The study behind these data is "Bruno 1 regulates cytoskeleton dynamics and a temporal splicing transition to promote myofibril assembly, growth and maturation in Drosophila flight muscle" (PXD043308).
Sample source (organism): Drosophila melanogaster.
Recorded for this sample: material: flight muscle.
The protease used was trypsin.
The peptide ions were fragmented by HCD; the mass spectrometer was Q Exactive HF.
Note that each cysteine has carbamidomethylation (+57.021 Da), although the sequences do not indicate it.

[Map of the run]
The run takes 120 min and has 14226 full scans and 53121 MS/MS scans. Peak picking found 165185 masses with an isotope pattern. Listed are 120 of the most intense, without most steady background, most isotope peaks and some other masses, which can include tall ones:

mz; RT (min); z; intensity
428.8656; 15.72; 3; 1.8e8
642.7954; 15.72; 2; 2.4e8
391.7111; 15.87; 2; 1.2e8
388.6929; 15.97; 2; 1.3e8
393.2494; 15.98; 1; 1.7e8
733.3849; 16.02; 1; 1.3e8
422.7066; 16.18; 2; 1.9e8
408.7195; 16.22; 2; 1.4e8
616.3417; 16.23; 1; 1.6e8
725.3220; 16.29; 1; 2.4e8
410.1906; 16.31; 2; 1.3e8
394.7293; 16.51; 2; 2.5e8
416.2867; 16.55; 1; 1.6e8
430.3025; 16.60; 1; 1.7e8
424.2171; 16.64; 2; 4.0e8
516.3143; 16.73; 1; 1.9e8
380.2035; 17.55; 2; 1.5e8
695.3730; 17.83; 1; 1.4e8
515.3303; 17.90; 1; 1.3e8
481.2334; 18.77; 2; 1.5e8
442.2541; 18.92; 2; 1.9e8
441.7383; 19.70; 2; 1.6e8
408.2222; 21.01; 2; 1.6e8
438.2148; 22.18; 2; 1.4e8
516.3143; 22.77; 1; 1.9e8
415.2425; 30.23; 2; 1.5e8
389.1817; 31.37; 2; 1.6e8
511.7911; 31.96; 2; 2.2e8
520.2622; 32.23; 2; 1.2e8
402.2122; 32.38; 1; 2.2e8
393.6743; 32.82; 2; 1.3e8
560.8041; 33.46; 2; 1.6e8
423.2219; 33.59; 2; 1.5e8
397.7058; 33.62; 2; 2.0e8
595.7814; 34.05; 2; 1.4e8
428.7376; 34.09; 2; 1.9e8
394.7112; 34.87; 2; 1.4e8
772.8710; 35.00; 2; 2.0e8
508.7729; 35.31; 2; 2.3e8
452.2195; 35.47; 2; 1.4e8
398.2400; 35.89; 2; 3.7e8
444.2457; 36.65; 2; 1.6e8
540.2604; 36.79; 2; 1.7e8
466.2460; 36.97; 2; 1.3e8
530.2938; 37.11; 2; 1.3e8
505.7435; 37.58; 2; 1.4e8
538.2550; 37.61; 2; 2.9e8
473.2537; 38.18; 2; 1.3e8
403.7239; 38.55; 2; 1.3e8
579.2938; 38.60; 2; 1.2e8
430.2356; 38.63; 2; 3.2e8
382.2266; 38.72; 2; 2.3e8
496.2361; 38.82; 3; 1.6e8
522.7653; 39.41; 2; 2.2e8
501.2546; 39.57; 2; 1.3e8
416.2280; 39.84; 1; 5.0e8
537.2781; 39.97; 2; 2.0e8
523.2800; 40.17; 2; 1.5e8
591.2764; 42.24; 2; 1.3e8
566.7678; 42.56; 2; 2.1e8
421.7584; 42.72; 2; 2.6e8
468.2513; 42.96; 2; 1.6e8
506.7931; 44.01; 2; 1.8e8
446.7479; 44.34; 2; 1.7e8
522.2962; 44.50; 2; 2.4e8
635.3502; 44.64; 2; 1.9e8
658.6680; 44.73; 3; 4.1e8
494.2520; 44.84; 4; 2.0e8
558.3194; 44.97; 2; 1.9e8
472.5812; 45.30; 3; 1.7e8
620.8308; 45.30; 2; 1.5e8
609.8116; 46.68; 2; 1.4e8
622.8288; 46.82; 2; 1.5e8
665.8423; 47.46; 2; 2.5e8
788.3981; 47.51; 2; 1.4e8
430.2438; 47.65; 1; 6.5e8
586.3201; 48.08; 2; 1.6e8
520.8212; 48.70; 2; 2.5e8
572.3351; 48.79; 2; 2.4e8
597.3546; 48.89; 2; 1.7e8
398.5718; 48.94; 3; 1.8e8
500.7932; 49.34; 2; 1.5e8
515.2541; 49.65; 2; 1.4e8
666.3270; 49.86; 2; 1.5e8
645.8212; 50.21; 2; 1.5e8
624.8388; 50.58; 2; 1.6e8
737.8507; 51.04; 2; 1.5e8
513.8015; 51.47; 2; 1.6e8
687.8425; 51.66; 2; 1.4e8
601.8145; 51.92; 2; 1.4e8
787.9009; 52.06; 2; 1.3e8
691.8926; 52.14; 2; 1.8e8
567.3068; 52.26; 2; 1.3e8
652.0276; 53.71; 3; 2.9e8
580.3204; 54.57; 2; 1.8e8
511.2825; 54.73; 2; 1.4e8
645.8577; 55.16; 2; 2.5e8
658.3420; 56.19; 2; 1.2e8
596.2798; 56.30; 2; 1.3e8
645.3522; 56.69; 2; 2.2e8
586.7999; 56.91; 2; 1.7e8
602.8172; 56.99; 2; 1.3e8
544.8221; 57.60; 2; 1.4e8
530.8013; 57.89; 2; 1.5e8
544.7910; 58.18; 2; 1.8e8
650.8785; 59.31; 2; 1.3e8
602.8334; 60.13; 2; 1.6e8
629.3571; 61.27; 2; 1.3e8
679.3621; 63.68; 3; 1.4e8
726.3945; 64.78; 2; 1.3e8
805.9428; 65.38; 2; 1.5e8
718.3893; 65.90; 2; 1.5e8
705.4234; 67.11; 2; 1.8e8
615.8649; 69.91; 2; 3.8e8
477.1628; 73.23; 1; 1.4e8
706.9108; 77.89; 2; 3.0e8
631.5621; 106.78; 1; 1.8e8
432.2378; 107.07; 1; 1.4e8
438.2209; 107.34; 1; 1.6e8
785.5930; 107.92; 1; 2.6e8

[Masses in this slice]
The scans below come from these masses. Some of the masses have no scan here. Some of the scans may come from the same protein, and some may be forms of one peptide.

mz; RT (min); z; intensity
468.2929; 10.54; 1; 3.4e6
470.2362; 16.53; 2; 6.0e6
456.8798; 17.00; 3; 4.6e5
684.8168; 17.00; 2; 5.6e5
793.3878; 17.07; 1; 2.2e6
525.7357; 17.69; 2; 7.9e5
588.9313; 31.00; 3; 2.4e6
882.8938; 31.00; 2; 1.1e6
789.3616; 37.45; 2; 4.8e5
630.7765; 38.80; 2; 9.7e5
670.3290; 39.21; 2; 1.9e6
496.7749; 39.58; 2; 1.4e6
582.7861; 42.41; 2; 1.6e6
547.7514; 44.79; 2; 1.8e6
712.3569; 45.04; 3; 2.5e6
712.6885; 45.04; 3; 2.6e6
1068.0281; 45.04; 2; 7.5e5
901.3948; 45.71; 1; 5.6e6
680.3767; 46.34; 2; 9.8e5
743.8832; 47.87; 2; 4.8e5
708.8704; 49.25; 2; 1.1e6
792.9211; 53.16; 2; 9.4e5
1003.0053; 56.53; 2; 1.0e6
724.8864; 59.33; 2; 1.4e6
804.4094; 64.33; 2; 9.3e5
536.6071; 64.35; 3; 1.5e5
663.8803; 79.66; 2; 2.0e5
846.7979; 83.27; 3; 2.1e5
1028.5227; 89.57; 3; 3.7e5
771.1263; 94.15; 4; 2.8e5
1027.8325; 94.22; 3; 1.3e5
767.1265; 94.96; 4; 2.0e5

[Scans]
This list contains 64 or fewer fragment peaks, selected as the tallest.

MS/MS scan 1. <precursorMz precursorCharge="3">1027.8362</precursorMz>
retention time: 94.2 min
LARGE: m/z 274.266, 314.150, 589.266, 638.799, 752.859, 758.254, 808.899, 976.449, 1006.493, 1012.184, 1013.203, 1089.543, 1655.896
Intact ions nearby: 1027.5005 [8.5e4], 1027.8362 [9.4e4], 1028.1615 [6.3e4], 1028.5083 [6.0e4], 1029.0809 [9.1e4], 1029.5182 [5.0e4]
Labelled peaks:
976.449 y8
1089.543 y9 +L
589.266 b11(2+)
638.799 b12(2+) +V
808.899 b15(2+) +LNL
Peptide call: SIEHHSSNVGEVLNLVEM[Oxidation]LLNDADSWR isolated at M+1
Estimated confidence: 60%
Alternative assignments: something unlisted, 40%

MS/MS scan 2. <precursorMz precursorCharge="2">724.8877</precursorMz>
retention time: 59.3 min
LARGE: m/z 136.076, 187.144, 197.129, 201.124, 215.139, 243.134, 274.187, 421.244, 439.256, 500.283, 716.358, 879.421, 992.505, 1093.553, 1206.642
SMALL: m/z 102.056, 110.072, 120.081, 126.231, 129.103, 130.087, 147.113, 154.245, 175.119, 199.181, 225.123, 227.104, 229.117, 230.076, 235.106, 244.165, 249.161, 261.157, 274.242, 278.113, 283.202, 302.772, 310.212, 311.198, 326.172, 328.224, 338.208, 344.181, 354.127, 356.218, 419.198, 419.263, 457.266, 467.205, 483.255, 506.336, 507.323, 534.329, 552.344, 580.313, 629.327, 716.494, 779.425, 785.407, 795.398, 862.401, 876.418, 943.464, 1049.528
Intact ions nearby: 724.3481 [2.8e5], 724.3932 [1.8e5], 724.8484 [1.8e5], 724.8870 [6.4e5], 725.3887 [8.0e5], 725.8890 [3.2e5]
Labelled peaks:
175.119 y1 +R
274.187 y2 +V
500.283 y4 +PE
629.327 y5 +E
716.358 y6 +S
879.421 y7 +Y
992.505 y8 +L
1093.553 y9 +T
1206.642 y10 +L
243.134 b2 +EL
356.218 b3 +L
457.266 b4 +T
483.255 y4-17
862.401 y7-17
225.123 b2-18
338.208 b3-18
439.256 b4-18
552.344 b5-18
102.056 a1
215.139 a2
328.224 a3
201.124 int(EV-28)
227.104 int(EP)
229.117 int(EV)
326.172 int(PEV)
136.076 imm Y
Peptide call: ELLTLYSEPEVR
Estimated confidence: 99%

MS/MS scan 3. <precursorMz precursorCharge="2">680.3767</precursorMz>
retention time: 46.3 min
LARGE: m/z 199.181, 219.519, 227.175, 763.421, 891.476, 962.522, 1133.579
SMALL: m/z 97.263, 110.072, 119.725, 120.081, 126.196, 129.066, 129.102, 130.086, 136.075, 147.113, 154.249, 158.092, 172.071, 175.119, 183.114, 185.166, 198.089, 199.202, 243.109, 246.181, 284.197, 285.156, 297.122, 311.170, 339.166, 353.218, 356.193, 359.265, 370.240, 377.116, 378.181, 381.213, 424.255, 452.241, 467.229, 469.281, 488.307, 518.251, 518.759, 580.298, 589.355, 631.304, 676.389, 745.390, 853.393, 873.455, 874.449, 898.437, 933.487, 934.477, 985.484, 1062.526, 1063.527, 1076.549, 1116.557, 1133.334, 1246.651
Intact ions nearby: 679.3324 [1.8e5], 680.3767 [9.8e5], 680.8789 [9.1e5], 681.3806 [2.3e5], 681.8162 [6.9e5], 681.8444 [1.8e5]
Labelled peaks:
147.113 y1 +K
246.181 y2 +V
359.265 y3 +L
488.307 y4 +E
589.355 y5 +T
676.389 y6 +S
763.421 y7 +S
891.476 y8 +Q
962.522 y9 +A
1076.549 y10 +N
1133.579 y11 +G
1246.651 y12 +L
227.175 b2 +LL
284.197 b3 +G
469.281 b5 +NA
129.102 y1-18
130.086 y1-17
874.449 y8-17
1116.557 y11-17
381.213 b4-17
199.181 a2
172.071 int(GN)
243.109 int(GNA)
285.156 int(LGN)
356.193 int(LGNA)
Peptide call: LLGNAQSSTELVK
Estimated confidence: 99%

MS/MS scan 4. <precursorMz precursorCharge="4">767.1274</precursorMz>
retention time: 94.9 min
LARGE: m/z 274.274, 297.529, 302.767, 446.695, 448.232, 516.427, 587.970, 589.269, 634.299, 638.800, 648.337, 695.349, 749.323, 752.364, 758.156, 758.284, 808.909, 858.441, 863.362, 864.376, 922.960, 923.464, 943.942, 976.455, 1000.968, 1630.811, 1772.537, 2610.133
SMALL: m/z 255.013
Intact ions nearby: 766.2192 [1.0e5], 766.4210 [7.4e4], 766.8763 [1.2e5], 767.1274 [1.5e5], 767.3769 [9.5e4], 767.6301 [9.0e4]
Labelled peaks:
448.232 y3 +SWR
634.299 y5 +AD
749.323 y6 +D
863.362 y7 +N
976.455 y8 +L
446.695 b8(2+)
589.269 b11(2+) +VGE
638.800 b12(2+) +V
695.349 b13(2+) +L
752.364 b14(2+) +N
808.909 b15(2+) +L
858.441 b16(2+) +V
922.960 b17(2+) +E
923.464 b17(2+) M+1
Peptide call: SIEHHSSNVGEVLNLVEMLLNDADSWR isolated at M+1
Estimated confidence: 99%

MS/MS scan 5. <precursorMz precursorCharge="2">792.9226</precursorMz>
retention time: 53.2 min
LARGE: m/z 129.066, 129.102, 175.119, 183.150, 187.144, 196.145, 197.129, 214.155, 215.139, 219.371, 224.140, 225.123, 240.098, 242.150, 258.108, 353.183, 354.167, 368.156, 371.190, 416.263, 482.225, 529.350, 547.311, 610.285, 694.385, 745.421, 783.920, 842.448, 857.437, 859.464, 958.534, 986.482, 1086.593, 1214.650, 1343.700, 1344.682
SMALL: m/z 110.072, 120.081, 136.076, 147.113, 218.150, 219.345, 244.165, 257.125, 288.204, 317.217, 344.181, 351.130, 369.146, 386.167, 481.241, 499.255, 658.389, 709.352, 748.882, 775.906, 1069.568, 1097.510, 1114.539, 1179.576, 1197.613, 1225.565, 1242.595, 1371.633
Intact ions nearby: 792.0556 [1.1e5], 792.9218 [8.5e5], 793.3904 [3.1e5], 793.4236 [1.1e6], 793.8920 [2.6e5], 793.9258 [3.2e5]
Labelled peaks:
175.119 y1 +R
288.204 y2 +L
416.263 y3 +Q
529.350 y4 +L
658.389 y5 +E
745.421 y6 +S
859.464 y7 +N
958.534 y8 +V
1086.593 y9 +Q
1214.650 y10 +Q
1343.700 y11 +E
242.150 b2 +QL
371.190 b3 +E
499.255 b4 +Q
1069.568 y9-17
224.140 b2-18
225.123 b2-17
353.183 b3-18
354.167 b3-17
481.241 b4-18
482.225 b4-17
610.285 b5-17
709.352 b6-17
214.155 a2
783.920 p-18(2+)
240.098 int(EQ-18)
257.125 int(QQ)
258.108 int(EQ)
368.156 int(EQQ-18)
386.167 int(EQQ)
Peptide call: QLEQQVNSELQLR
Estimated confidence: 99%

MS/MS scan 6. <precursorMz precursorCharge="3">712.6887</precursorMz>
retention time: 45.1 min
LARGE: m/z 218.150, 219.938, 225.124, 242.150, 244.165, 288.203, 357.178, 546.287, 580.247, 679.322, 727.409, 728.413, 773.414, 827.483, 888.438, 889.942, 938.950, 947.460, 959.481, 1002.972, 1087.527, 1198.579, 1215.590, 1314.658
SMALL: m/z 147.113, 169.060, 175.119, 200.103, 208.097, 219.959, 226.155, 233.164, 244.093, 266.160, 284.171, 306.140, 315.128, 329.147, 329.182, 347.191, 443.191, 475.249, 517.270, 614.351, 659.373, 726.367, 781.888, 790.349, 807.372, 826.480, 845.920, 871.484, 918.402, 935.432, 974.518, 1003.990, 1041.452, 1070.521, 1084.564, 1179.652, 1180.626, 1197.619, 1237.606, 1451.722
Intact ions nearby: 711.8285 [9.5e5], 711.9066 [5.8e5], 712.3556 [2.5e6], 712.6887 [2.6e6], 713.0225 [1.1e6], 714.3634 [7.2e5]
Labelled peaks:
147.113 y1 +K
218.150 y2 +A
347.191 y3 +E
475.249 y4 +Q
546.287 y5 +A
659.373 y6 +L
773.414 y7 +N
888.438 y8 +D
959.481 y9 +A
1087.527 y10 +Q
1215.590 y11 +Q
1314.658 y12 +V
1451.722 y13 +H
726.367 y13(2+)
889.942 y16(2+) +AQQ
947.460 y17(2+) +D
242.150 b2 +LQ
357.178 b3 +D
1070.521 y10-17
1198.579 y11-17
781.888 y14-17(2+)
845.920 y15-17(2+)
938.950 y17-17(2+)
1002.972 y18-17(2+)
225.124 b2-17
329.182 a3
200.103 int(AQ)
244.093 int(QD)
315.128 int(QDA)
329.147 int(AQE)
443.191 int(QDAQ)
Peptide call: LQDAQQHVQQADNLAQEAK isolated at M+1
Estimated confidence: 99%

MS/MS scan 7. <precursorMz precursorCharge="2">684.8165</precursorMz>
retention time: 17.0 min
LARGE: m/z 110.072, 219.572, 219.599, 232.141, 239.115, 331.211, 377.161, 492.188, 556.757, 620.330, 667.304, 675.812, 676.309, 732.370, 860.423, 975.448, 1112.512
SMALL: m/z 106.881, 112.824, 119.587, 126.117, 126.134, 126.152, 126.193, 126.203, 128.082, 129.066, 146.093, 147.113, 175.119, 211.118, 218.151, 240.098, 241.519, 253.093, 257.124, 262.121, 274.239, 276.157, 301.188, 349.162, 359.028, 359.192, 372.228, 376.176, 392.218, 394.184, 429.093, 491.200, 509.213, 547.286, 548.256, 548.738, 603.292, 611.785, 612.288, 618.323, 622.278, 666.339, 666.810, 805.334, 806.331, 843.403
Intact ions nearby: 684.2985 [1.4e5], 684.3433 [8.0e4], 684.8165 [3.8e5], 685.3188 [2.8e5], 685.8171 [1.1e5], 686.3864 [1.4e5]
Labelled peaks:
175.119 y1 +R
232.141 y2 +G
331.211 y3 +V
547.286 y5 +SE
618.323 y6 +A
732.370 y7 +N
860.423 y8 +Q
975.448 y9 +D
1112.512 y10 +H
556.757 y10(2+)
257.124 b2 +QQ
394.184 b3 +H
509.213 b4 +D
843.403 y8-17
611.785 y11-18(2+)
239.115 b2-18
240.098 b2-17
376.176 b3-18
377.161 b3-17
491.200 b4-18
492.188 b4-17
805.334 b7-17
675.812 p-18(2+)
676.309 p-17(2+)
253.093 int(HD)
110.072 imm H
612.288 y11-18(2+) M+1
Peptide call: QQHDQNASEVGR
Estimated confidence: 99%

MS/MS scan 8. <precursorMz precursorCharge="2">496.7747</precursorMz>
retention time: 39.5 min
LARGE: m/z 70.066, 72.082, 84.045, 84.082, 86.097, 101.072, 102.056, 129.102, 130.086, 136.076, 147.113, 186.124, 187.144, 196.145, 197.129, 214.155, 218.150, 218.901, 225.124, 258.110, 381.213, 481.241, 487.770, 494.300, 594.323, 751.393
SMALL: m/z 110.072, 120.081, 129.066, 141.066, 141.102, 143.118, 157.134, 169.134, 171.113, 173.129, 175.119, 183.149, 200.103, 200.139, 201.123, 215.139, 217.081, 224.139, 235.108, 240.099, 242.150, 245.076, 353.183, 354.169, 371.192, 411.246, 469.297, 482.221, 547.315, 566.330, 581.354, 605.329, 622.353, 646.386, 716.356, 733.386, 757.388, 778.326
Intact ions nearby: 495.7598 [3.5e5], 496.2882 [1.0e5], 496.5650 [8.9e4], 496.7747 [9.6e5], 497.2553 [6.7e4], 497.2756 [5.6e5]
Labelled peaks:
147.113 y1 +K
218.150 y2 +A
381.213 y3 +Y
494.300 y4 +I
622.353 y5 +Q
751.393 y6 +E
242.150 b2 +QL
371.192 b3 +E
129.102 y1-18
130.086 y1-17
200.139 y2-18
201.123 y2-17
605.329 y5-17
733.386 y6-18
224.139 b2-18
225.124 b2-17
353.183 b3-18
354.169 b3-17
481.241 b4-18
482.221 b4-17
594.323 b5-18
757.388 b6-18
101.072 a1
214.155 a2
487.770 p-18(2+)
235.108 int(YA)
240.099 int(EQ-18)
258.110 int(EQ)
84.045 imm E-18
84.082 imm K-17
86.097 imm L/I
102.056 imm E
136.076 imm Y
Peptide call: QLEQIYAK
Estimated confidence: 99%

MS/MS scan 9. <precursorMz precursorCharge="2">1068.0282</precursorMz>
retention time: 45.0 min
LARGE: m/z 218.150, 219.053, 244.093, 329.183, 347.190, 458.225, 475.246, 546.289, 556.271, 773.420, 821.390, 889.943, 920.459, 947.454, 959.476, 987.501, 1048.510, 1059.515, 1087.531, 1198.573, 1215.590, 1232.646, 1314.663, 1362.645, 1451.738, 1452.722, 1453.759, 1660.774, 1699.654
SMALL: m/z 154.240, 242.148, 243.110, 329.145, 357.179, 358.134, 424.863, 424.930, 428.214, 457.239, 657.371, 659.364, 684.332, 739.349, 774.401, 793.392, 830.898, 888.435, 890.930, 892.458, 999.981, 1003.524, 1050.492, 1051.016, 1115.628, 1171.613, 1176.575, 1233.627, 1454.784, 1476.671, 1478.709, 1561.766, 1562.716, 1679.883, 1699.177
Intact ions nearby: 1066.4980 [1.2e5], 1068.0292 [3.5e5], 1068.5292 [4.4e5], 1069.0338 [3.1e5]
Labelled peaks:
218.150 y2 +AK
347.190 y3 +E
475.246 y4 +Q
546.289 y5 +A
659.364 y6 +L
773.420 y7 +N
888.435 y8 +D
959.476 y9 +A
1087.531 y10 +Q
1215.590 y11 +Q
1314.663 y12 +V
1451.738 y13 +H
889.943 y16(2+) +AQQ
947.454 y17(2+) +D
242.148 b2 +LQ
357.179 b3 +D
428.214 b4 +A
556.271 b5 +Q
684.332 b6 +Q
821.390 b7 +H
920.459 b8 +V
1048.510 b9 +Q
1176.575 b10 +Q
1362.645 b12 +AD
1476.671 b13 +N
1660.774 b15 +LA
830.898 b15(2+)
457.239 y4-18
458.225 y4-17
1198.573 y11-17
1561.766 y14-18
329.183 a3
793.392 a7
892.458 a8
1059.515 p-17(2+)
244.093 int(QD)
329.145 int(AQE)
Peptide call: LQDAQQHVQQADNLAQEAK
Estimated confidence: 99%

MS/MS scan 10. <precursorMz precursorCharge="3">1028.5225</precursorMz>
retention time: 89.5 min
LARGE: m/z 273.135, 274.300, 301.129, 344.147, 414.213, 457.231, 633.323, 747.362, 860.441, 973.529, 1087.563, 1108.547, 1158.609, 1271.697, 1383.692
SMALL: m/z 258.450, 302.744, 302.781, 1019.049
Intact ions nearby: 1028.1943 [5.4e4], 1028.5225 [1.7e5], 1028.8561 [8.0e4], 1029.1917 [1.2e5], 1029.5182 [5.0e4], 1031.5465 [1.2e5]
Labelled peaks:
633.323 y5
747.362 y6 +N
860.441 y7 +I
973.529 y8 +L
1087.563 y9 +N
1158.609 y10 +A
1271.697 y11 +L
301.129 b2 +NW
414.213 b3 +L
273.135 a2
344.147 int(DLD)
Peptide call: NWLLWQQHADLDYQLANLINSIEER isolated at M+1
Estimated confidence: 90%

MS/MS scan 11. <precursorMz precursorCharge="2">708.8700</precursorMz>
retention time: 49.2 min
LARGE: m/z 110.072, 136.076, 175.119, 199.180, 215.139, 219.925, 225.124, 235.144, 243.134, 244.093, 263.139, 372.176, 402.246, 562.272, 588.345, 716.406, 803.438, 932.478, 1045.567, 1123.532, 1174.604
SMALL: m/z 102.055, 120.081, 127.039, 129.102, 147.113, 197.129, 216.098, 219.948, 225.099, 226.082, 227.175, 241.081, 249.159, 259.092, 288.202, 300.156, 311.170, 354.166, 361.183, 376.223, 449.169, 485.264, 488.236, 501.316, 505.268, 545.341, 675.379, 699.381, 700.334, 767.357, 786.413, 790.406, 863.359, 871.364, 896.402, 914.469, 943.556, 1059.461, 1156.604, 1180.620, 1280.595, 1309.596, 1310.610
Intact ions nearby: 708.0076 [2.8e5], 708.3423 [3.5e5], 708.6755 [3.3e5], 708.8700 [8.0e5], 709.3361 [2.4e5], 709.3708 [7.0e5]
Labelled peaks:
175.119 y1 +R
288.202 y2 +L
402.246 y3 +N
501.316 y4 +V
588.345 y5 +S
716.406 y6 +Q
803.438 y7 +S
932.478 y8 +E
1045.567 y9 +L
1174.604 y10 +E
243.134 b2 +LE
372.176 b3 +E
485.264 b4 +L
699.381 y6-17
786.413 y7-17
914.469 y8-18
1156.604 y10-18
225.124 b2-18
354.166 b3-18
215.139 a2
216.098 int(SQ)
241.081 int(EE-18)
259.092 int(EE)
102.055 imm E
Peptide call: LEELESQSVNLR
Estimated confidence: 99%

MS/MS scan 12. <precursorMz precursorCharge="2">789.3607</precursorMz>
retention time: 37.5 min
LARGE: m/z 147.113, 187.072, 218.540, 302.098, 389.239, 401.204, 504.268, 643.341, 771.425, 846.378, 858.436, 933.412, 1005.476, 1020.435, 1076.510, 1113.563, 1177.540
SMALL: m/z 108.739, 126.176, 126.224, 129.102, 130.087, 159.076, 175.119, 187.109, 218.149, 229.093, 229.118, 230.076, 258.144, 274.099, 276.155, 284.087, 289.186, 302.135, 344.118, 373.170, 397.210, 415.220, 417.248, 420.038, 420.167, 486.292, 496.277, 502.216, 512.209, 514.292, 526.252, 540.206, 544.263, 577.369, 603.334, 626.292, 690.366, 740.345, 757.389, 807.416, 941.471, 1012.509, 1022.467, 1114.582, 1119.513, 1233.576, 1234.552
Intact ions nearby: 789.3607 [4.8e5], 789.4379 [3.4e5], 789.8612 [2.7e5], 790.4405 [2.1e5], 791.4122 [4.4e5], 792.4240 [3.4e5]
Labelled peaks:
147.113 y1 +K
218.149 y2 +A
289.186 y3 +A
417.248 y4 +Q
643.341 y6 +PE
757.389 y7 +N
858.436 y8 +T
1005.476 y9 +M[Oxidation]
1076.510 y10 +A
1177.540 y11 +T
187.072 b2 +DA
302.098 b3 +D
502.216 b5 +VT
129.102 y1-18
130.087 y1-17
740.345 y7-17
941.471 y9-64
1012.509 y10-64
1113.563 y11-64
284.087 b3-18
159.076 a2
274.099 a3
Peptide call: DADVTAM[Oxidation]TNPEQAAK
Estimated confidence: 99%

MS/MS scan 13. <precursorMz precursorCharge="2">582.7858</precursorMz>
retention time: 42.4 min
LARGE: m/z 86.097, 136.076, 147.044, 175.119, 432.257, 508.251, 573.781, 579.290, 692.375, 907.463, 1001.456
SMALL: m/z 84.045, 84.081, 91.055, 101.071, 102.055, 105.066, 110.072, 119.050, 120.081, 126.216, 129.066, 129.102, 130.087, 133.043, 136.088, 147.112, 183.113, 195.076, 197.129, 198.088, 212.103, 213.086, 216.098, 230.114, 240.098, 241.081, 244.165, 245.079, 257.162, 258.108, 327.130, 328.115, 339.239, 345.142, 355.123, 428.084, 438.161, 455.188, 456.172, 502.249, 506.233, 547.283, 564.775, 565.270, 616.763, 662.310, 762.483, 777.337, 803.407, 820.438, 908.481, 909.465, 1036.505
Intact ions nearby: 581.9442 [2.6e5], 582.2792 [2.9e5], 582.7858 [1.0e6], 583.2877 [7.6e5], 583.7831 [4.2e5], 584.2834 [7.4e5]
Labelled peaks:
175.119 y1 +R
508.251 y4 +GFE
579.290 y5 +A
692.375 y6 +I
820.438 y7 +Q
907.463 y8 +S
1036.505 y9 +E
258.108 b2 +QE
345.142 b3 +S
803.407 y7-17
240.098 b2-18
241.081 b2-17
327.130 b3-18
328.115 b3-17
455.188 b4-18
456.172 b4-17
101.071 a1
230.114 a2
573.781 p-18(2+)
129.066 int(AG)
198.088 int(SQ-18)
216.098 int(SQ)
84.045 imm E-18
86.097 imm L/I
102.055 imm E
120.081 imm F
Peptide call: QESQIAGFER
Estimated confidence: 99%

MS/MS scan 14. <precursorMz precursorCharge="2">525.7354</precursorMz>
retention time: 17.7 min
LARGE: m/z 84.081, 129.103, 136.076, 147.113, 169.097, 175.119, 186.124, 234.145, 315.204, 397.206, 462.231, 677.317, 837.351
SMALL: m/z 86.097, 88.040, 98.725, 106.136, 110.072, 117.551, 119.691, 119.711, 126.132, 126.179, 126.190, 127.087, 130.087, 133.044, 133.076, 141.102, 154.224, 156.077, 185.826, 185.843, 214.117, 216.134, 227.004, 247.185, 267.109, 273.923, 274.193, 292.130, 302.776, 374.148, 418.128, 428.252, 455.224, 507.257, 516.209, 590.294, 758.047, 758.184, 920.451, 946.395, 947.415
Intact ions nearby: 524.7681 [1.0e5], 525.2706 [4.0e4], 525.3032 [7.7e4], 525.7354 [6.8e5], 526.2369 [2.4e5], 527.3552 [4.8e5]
Labelled peaks:
175.119 y1 +R
462.231 y4 +SAE
590.294 y5 +Q
677.317 y6 +S
837.351 y7 +C
214.117 b2 +NV
374.148 b3 +C
186.124 a2
133.044 imm C(cam)
Peptide call: NVCSQSAER
Estimated confidence: 99%

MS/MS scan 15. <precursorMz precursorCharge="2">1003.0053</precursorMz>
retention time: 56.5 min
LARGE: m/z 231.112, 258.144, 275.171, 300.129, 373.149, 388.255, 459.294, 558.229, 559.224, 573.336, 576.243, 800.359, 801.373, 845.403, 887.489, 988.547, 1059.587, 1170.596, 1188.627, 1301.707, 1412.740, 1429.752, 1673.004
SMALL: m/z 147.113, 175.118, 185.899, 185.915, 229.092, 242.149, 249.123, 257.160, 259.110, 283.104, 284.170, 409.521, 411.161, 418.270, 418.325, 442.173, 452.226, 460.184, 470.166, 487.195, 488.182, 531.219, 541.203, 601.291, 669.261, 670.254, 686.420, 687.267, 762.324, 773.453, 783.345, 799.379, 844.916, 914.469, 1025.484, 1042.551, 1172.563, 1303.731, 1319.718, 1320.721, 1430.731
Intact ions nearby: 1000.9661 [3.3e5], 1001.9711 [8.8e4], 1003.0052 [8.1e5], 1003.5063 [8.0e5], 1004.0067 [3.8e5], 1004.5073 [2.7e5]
Labelled peaks:
147.113 y1 +K
275.171 y2 +Q
388.255 y3 +I
459.294 y4 +A
573.336 y5 +N
686.420 y6 +L
773.453 y7 +S
887.489 y8 +N
988.547 y9 +T
1059.587 y10 +A
1188.627 y11 +E
1301.707 y12 +L
1429.752 y13 +Q
576.243 b5
257.160 y2-18
258.144 y2-17
1042.551 y10-17
1170.596 y11-18
1412.740 y13-17
259.110 b2-18
373.149 b3-18
487.195 b4-18
488.182 b4-17
558.229 b5-18
559.224 b5-17
687.267 b6-17
799.379 b7-18
800.359 b7-17
249.123 a2
229.092 int(NN)
242.149 int(QL)
300.129 int(NNA)
Peptide call: EFNNAQLEATNSLNAIQK
Estimated confidence: 99%

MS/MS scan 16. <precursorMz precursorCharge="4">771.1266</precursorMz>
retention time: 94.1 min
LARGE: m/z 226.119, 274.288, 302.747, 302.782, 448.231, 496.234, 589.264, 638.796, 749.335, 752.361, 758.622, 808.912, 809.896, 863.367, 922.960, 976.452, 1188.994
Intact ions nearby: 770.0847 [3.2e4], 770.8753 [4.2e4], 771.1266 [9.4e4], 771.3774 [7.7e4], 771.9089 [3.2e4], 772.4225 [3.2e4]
Labelled peaks:
448.231 y3 +SWR
749.335 y6 +DAD
863.367 y7 +N
976.452 y8 +L
496.234 b9(2+)
589.264 b11(2+) +GE
638.796 b12(2+) +V
752.361 b14(2+) +LN
808.912 b15(2+) +L
922.960 b17(2+) +VE
Peptide call: SIEHHSSNVGEVLNLVEM[Oxidation]LLNDADSWR isolated at M+1
Estimated confidence: 90%

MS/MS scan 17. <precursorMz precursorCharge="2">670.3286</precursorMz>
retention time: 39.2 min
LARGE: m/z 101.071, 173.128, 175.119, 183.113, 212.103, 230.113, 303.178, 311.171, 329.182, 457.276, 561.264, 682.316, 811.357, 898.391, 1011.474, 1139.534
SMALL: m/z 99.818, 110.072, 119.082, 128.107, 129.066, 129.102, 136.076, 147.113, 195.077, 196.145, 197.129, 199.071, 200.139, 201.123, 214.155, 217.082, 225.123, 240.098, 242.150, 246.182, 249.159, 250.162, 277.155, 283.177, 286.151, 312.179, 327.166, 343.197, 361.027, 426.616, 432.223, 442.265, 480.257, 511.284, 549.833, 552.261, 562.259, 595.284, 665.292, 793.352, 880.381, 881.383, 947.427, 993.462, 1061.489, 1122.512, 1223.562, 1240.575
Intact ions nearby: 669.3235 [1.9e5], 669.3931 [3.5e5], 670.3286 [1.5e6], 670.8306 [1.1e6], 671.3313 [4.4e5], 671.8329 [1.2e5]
Labelled peaks:
175.119 y1 +R
303.178 y2 +Q
432.223 y3 +E
595.284 y4 +Y
682.316 y5 +S
811.357 y6 +E
898.391 y7 +S
1011.474 y8 +L
1139.534 y9 +Q
1240.575 y10 +T
201.123 b2 +VT
329.182 b3 +Q
442.265 b4 +L
286.151 y2-17
665.292 y5-17
793.352 y6-18
880.381 y7-18
993.462 y8-18
1122.512 y9-17
561.264 y9-18(2+)
1223.562 y10-17
183.113 b2-18
311.171 b3-18
511.284 b5-18
173.128 a2
199.071 int(SE-18)
212.103 int(TQ-18)
214.155 int(QL-28)
217.082 int(SE)
230.113 int(TQ)
242.150 int(QL)
343.197 int(TQL)
101.071 imm Q
136.076 imm Y
Peptide call: VTQLSESYEQR
Estimated confidence: 99%

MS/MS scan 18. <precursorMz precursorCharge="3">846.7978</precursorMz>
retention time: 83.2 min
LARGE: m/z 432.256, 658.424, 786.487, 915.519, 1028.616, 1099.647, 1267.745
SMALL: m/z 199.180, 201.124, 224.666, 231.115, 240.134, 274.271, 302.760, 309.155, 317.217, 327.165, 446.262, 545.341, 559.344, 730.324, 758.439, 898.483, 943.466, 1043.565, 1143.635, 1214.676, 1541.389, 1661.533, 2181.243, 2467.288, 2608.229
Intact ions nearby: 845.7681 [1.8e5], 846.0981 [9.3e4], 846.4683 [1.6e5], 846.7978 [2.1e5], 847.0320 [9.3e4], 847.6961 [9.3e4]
Labelled peaks:
432.256 y4
545.341 y5 +L
658.424 y6 +L
786.487 y7 +Q
915.519 y8 +E
1028.616 y9 +I
1099.647 y10 +A
1267.745 y12 +PA
943.466 b9
898.483 y8-17
199.180 a2
201.124 int(SL)
240.134 int(PAA)
309.155 int(PTQ-18)
327.165 int(PTQ)
Peptide call: LLDANSESLPTQPAAIEQLLGSLR isolated at M+2
Estimated confidence: 90%

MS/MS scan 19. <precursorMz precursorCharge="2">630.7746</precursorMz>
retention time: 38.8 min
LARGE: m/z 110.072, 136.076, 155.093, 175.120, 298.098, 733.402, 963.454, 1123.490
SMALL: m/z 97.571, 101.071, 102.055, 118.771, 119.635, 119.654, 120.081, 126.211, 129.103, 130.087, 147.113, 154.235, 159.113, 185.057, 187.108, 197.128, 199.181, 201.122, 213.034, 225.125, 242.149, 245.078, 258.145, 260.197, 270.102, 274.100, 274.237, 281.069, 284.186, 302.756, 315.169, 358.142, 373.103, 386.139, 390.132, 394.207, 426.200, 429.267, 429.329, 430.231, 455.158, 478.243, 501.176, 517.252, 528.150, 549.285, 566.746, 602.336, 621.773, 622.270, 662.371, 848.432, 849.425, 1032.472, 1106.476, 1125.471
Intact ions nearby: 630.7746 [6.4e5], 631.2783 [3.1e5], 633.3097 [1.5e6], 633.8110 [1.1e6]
Labelled peaks:
175.120 y1 +R
478.243 y4 +TAM
549.285 y5 +A
662.371 y6 +L
733.402 y7 +A
848.432 y8 +D
963.454 y9 +D
1123.490 y10 +C
298.098 b2 +HC
528.150 b4 +DD
1106.476 y10-17
270.102 a2
621.773 p-18(2+)
622.270 p-17(2+)
110.072 imm H
Peptide call: HCDDALATAMR
Estimated confidence: 99%

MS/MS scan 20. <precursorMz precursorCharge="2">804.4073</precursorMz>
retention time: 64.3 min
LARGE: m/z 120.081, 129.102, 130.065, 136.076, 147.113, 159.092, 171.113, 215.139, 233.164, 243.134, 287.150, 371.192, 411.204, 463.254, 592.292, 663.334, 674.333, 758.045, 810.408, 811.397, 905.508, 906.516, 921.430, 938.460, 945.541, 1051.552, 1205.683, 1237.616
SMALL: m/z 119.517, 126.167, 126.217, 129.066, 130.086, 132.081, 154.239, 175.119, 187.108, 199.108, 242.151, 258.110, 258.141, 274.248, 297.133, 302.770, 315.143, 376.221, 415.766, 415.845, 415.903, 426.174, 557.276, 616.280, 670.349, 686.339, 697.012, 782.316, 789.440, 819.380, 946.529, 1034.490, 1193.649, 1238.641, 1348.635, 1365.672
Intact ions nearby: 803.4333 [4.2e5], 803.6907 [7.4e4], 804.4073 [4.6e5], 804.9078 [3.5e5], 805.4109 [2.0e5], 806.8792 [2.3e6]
Labelled peaks:
147.113 y1 +K
376.221 y3 +TQ
463.254 y4 +S
592.292 y5 +E
663.334 y6 +A
810.408 y7 +F
938.460 y8 +Q
1051.552 y9 +L
1237.616 y10 +W
1365.672 y11 +Q
243.134 b2 +LE
371.192 b3 +Q
557.276 b4 +W
670.349 b5 +L
129.102 y1-18
130.086 y1-17
258.141 y2-17
921.430 y8-17
1348.635 y11-17
674.333 y11-18(2+)
215.139 a2
242.151 int(LQ)
258.110 int(EQ)
287.150 int(QW-28)
315.143 int(QW)
120.081 imm F
159.092 imm W
Peptide call: LEQWLQFAESTQK
Estimated confidence: 99%

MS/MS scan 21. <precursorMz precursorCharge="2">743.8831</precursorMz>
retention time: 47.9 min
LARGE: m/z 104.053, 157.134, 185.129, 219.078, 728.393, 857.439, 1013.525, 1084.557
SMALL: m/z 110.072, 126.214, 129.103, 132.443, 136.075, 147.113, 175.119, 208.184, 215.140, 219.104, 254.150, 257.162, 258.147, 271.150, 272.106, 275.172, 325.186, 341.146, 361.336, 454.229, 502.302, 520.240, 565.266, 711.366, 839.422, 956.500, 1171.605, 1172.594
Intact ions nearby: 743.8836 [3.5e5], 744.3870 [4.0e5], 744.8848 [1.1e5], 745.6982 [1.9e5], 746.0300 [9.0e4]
Labelled peaks:
147.113 y1 +K
275.172 y2 +Q
502.302 y4 +NI
728.393 y6 +PE
857.439 y7 +E
956.500 y8 +V
1013.525 y9 +G
1084.557 y10 +A
1171.605 y11 +S
185.129 b2 +LA
129.103 y1-18
257.162 y2-18
258.147 y2-17
711.366 y6-17
839.422 y7-18
157.134 a2
341.146 int(PEN)
454.229 int(PENI)
104.053 imm M
Peptide call: LAMSAGVEPENIQK
Estimated confidence: 99%

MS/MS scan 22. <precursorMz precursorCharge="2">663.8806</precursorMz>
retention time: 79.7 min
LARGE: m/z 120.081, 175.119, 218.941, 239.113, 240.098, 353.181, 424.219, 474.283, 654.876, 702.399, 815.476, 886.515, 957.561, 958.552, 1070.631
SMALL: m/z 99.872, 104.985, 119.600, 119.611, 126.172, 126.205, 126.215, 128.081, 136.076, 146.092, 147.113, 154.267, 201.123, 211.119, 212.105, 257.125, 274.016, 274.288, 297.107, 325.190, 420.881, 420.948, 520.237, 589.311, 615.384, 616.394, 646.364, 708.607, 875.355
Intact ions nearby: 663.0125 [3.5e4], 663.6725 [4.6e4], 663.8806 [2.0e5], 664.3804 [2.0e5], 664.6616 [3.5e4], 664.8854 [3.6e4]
Labelled peaks:
175.119 y1 +R
474.283 y3 +WL
589.311 y4 +D
702.399 y5 +L
815.476 y6 +L
886.515 y7 +A
957.561 y8 +A
1070.631 y9 +L
257.125 b2 +QQ
239.113 b2-18
240.098 b2-17
353.181 b3-17
424.219 b4-17
654.876 p-18(2+)
Peptide call: QQLAALLDWLR
Estimated confidence: 99%

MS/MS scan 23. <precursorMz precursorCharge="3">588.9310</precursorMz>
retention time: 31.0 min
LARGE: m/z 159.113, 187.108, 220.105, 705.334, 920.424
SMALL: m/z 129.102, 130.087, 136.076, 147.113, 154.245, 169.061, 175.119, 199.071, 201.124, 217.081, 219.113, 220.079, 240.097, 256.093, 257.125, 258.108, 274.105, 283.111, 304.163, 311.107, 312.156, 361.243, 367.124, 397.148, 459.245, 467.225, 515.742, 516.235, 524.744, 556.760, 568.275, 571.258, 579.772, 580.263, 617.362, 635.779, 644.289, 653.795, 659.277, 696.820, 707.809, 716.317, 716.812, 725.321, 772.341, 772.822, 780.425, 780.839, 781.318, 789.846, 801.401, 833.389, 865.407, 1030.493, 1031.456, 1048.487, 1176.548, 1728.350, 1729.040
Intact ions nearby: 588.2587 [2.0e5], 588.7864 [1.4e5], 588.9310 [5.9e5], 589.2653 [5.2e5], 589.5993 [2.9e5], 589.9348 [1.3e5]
Labelled peaks:
175.119 y1 +R
304.163 y2 +E
467.225 y3 +Y
568.275 y4 +T
705.334 y5 +H
833.389 y6 +Q
920.424 y7 +S
1048.487 y8 +Q
524.744 y8(2+)
1176.548 y9 +Q
696.820 y11(2+) +SE
725.321 y12(2+) +G
789.846 y13(2+) +E
187.108 b2 +SV
1031.456 y8-17
515.742 y8-18(2+)
516.235 y8-17(2+)
579.772 y9-18(2+)
580.263 y9-17(2+)
644.289 y10-18(2+)
716.317 y12-18(2+)
716.812 y12-17(2+)
780.839 y13-18(2+)
159.113 a2
199.071 int(SE-18)
217.081 int(SE)
240.097 int(EQ-18)
256.093 int(EGS-18)
257.125 int(QQ)
258.108 int(EQ)
274.105 int(EGS)
136.076 imm Y
Peptide call: SVEGSEQQSQHTYER
Estimated confidence: 99%
Likely interfering peptide: DGSHYVINGSK [z=2] - y1 147.113, b4 397.148, y6 617.362, b6 659.277, y7 780.425

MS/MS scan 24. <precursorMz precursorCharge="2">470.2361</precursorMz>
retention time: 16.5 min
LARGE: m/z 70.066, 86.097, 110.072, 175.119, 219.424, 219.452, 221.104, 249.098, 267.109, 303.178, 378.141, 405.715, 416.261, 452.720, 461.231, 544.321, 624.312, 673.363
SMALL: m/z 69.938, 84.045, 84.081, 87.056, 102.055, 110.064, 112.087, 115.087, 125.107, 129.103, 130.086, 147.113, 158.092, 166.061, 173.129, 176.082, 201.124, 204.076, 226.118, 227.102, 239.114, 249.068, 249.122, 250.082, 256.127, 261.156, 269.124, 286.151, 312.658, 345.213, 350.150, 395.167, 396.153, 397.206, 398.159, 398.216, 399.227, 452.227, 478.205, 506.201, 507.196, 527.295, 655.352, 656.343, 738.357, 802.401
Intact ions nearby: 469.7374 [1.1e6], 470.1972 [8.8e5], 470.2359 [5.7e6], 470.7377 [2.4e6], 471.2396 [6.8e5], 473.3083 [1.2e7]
Labelled peaks:
175.119 y1 +R
303.178 y2 +Q
416.261 y3 +I
544.321 y4 +Q
673.363 y5 +E
405.715 y6(2+) +H
267.109 b2 +EH
396.153 b3 +E
158.092 y1-17
286.151 y2-17
527.295 y4-17
655.352 y5-18
656.343 y5-17
397.206 y6-17(2+)
249.098 b2-18
378.141 b3-18
506.201 b4-18
102.055 a1
239.114 a2
461.231 p-18(2+)
395.167 int(HEQ)
84.045 imm E-18
86.097 imm L/I
110.072 imm H
112.087 imm R-17
Peptide call: EHEQIQR
Estimated confidence: 99%

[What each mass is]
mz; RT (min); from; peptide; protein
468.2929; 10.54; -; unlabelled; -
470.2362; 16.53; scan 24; EHEQIQR; Msp300
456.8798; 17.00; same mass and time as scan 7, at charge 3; QQHDQNASEVGR; Msp300
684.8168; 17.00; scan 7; QQHDQNASEVGR; Msp300
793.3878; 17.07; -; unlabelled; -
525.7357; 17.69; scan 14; NVCSQSAER; Msp300
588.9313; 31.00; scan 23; SVEGSEQQSQHTYER; Msp300
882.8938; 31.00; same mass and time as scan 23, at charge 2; SVEGSEQQSQHTYER; Msp300
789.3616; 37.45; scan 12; DADVTAM[Oxidation]TNPEQAAK; Msp300
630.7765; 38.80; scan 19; HCDDALATAMR; Msp300
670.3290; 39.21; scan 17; VTQLSESYEQR; Msp300
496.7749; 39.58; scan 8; QLEQIYAK; Msp300
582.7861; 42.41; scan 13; QESQIAGFER; Msp300
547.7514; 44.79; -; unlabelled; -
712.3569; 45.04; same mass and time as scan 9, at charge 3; LQDAQQHVQQADNLAQEAK; Msp300
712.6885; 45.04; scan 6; LQDAQQHVQQADNLAQEAK isolated at M+1; Msp300
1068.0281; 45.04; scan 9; LQDAQQHVQQADNLAQEAK; Msp300
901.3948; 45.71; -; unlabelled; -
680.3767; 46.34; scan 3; LLGNAQSSTELVK; Msp300
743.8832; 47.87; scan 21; LAMSAGVEPENIQK; Msp300
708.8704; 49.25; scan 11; LEELESQSVNLR; Msp300
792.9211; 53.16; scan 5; QLEQQVNSELQLR; Msp300
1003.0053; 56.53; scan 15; EFNNAQLEATNSLNAIQK; Msp300
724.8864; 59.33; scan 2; ELLTLYSEPEVR; Msp300
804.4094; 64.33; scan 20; LEQWLQFAESTQK; Msp300
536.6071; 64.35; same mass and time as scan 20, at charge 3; LEQWLQFAESTQK; Msp300
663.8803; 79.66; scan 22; QQLAALLDWLR; Msp300
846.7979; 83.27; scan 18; LLDANSESLPTQPAAIEQLLGSLR isolated at M+2; Msp300
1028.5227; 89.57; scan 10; NWLLWQQHADLDYQLANLINSIEER isolated at M+1; Msp300
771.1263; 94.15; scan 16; SIEHHSSNVGEVLNLVEM[Oxidation]LLNDADSWR isolated at M+1; Msp300
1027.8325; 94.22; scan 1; SIEHHSSNVGEVLNLVEM[Oxidation]LLNDADSWR isolated at M+1 (uncertain); Msp300, if the peptide is right
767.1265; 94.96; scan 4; SIEHHSSNVGEVLNLVEMLLNDADSWR isolated at M+1; Msp300

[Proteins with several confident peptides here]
- Scans 2, 3, 4, 5, 6, 7, 8, 9, 10, 11, 12, 13, 14, 15, 16, 17, 18, 19, 20, 21, 22, 23 and 24: 21 peptides of Muscle-specific protein 300 kDa (Msp300, M9MRD1). These scans cover residues 11184-11194, 11247-11257, 11284-11294, 11308-11331, 11370-11394, 11422-11449, 11462-11473, 11549-11582, 11603-11611, 11639-11648, 11669-11702, 11737-11754, 11786-11804, 11927-11939, 11979-11990, 12011-12023 and 12181-12195 of its 12345 residues. Scan 1 may belong here too.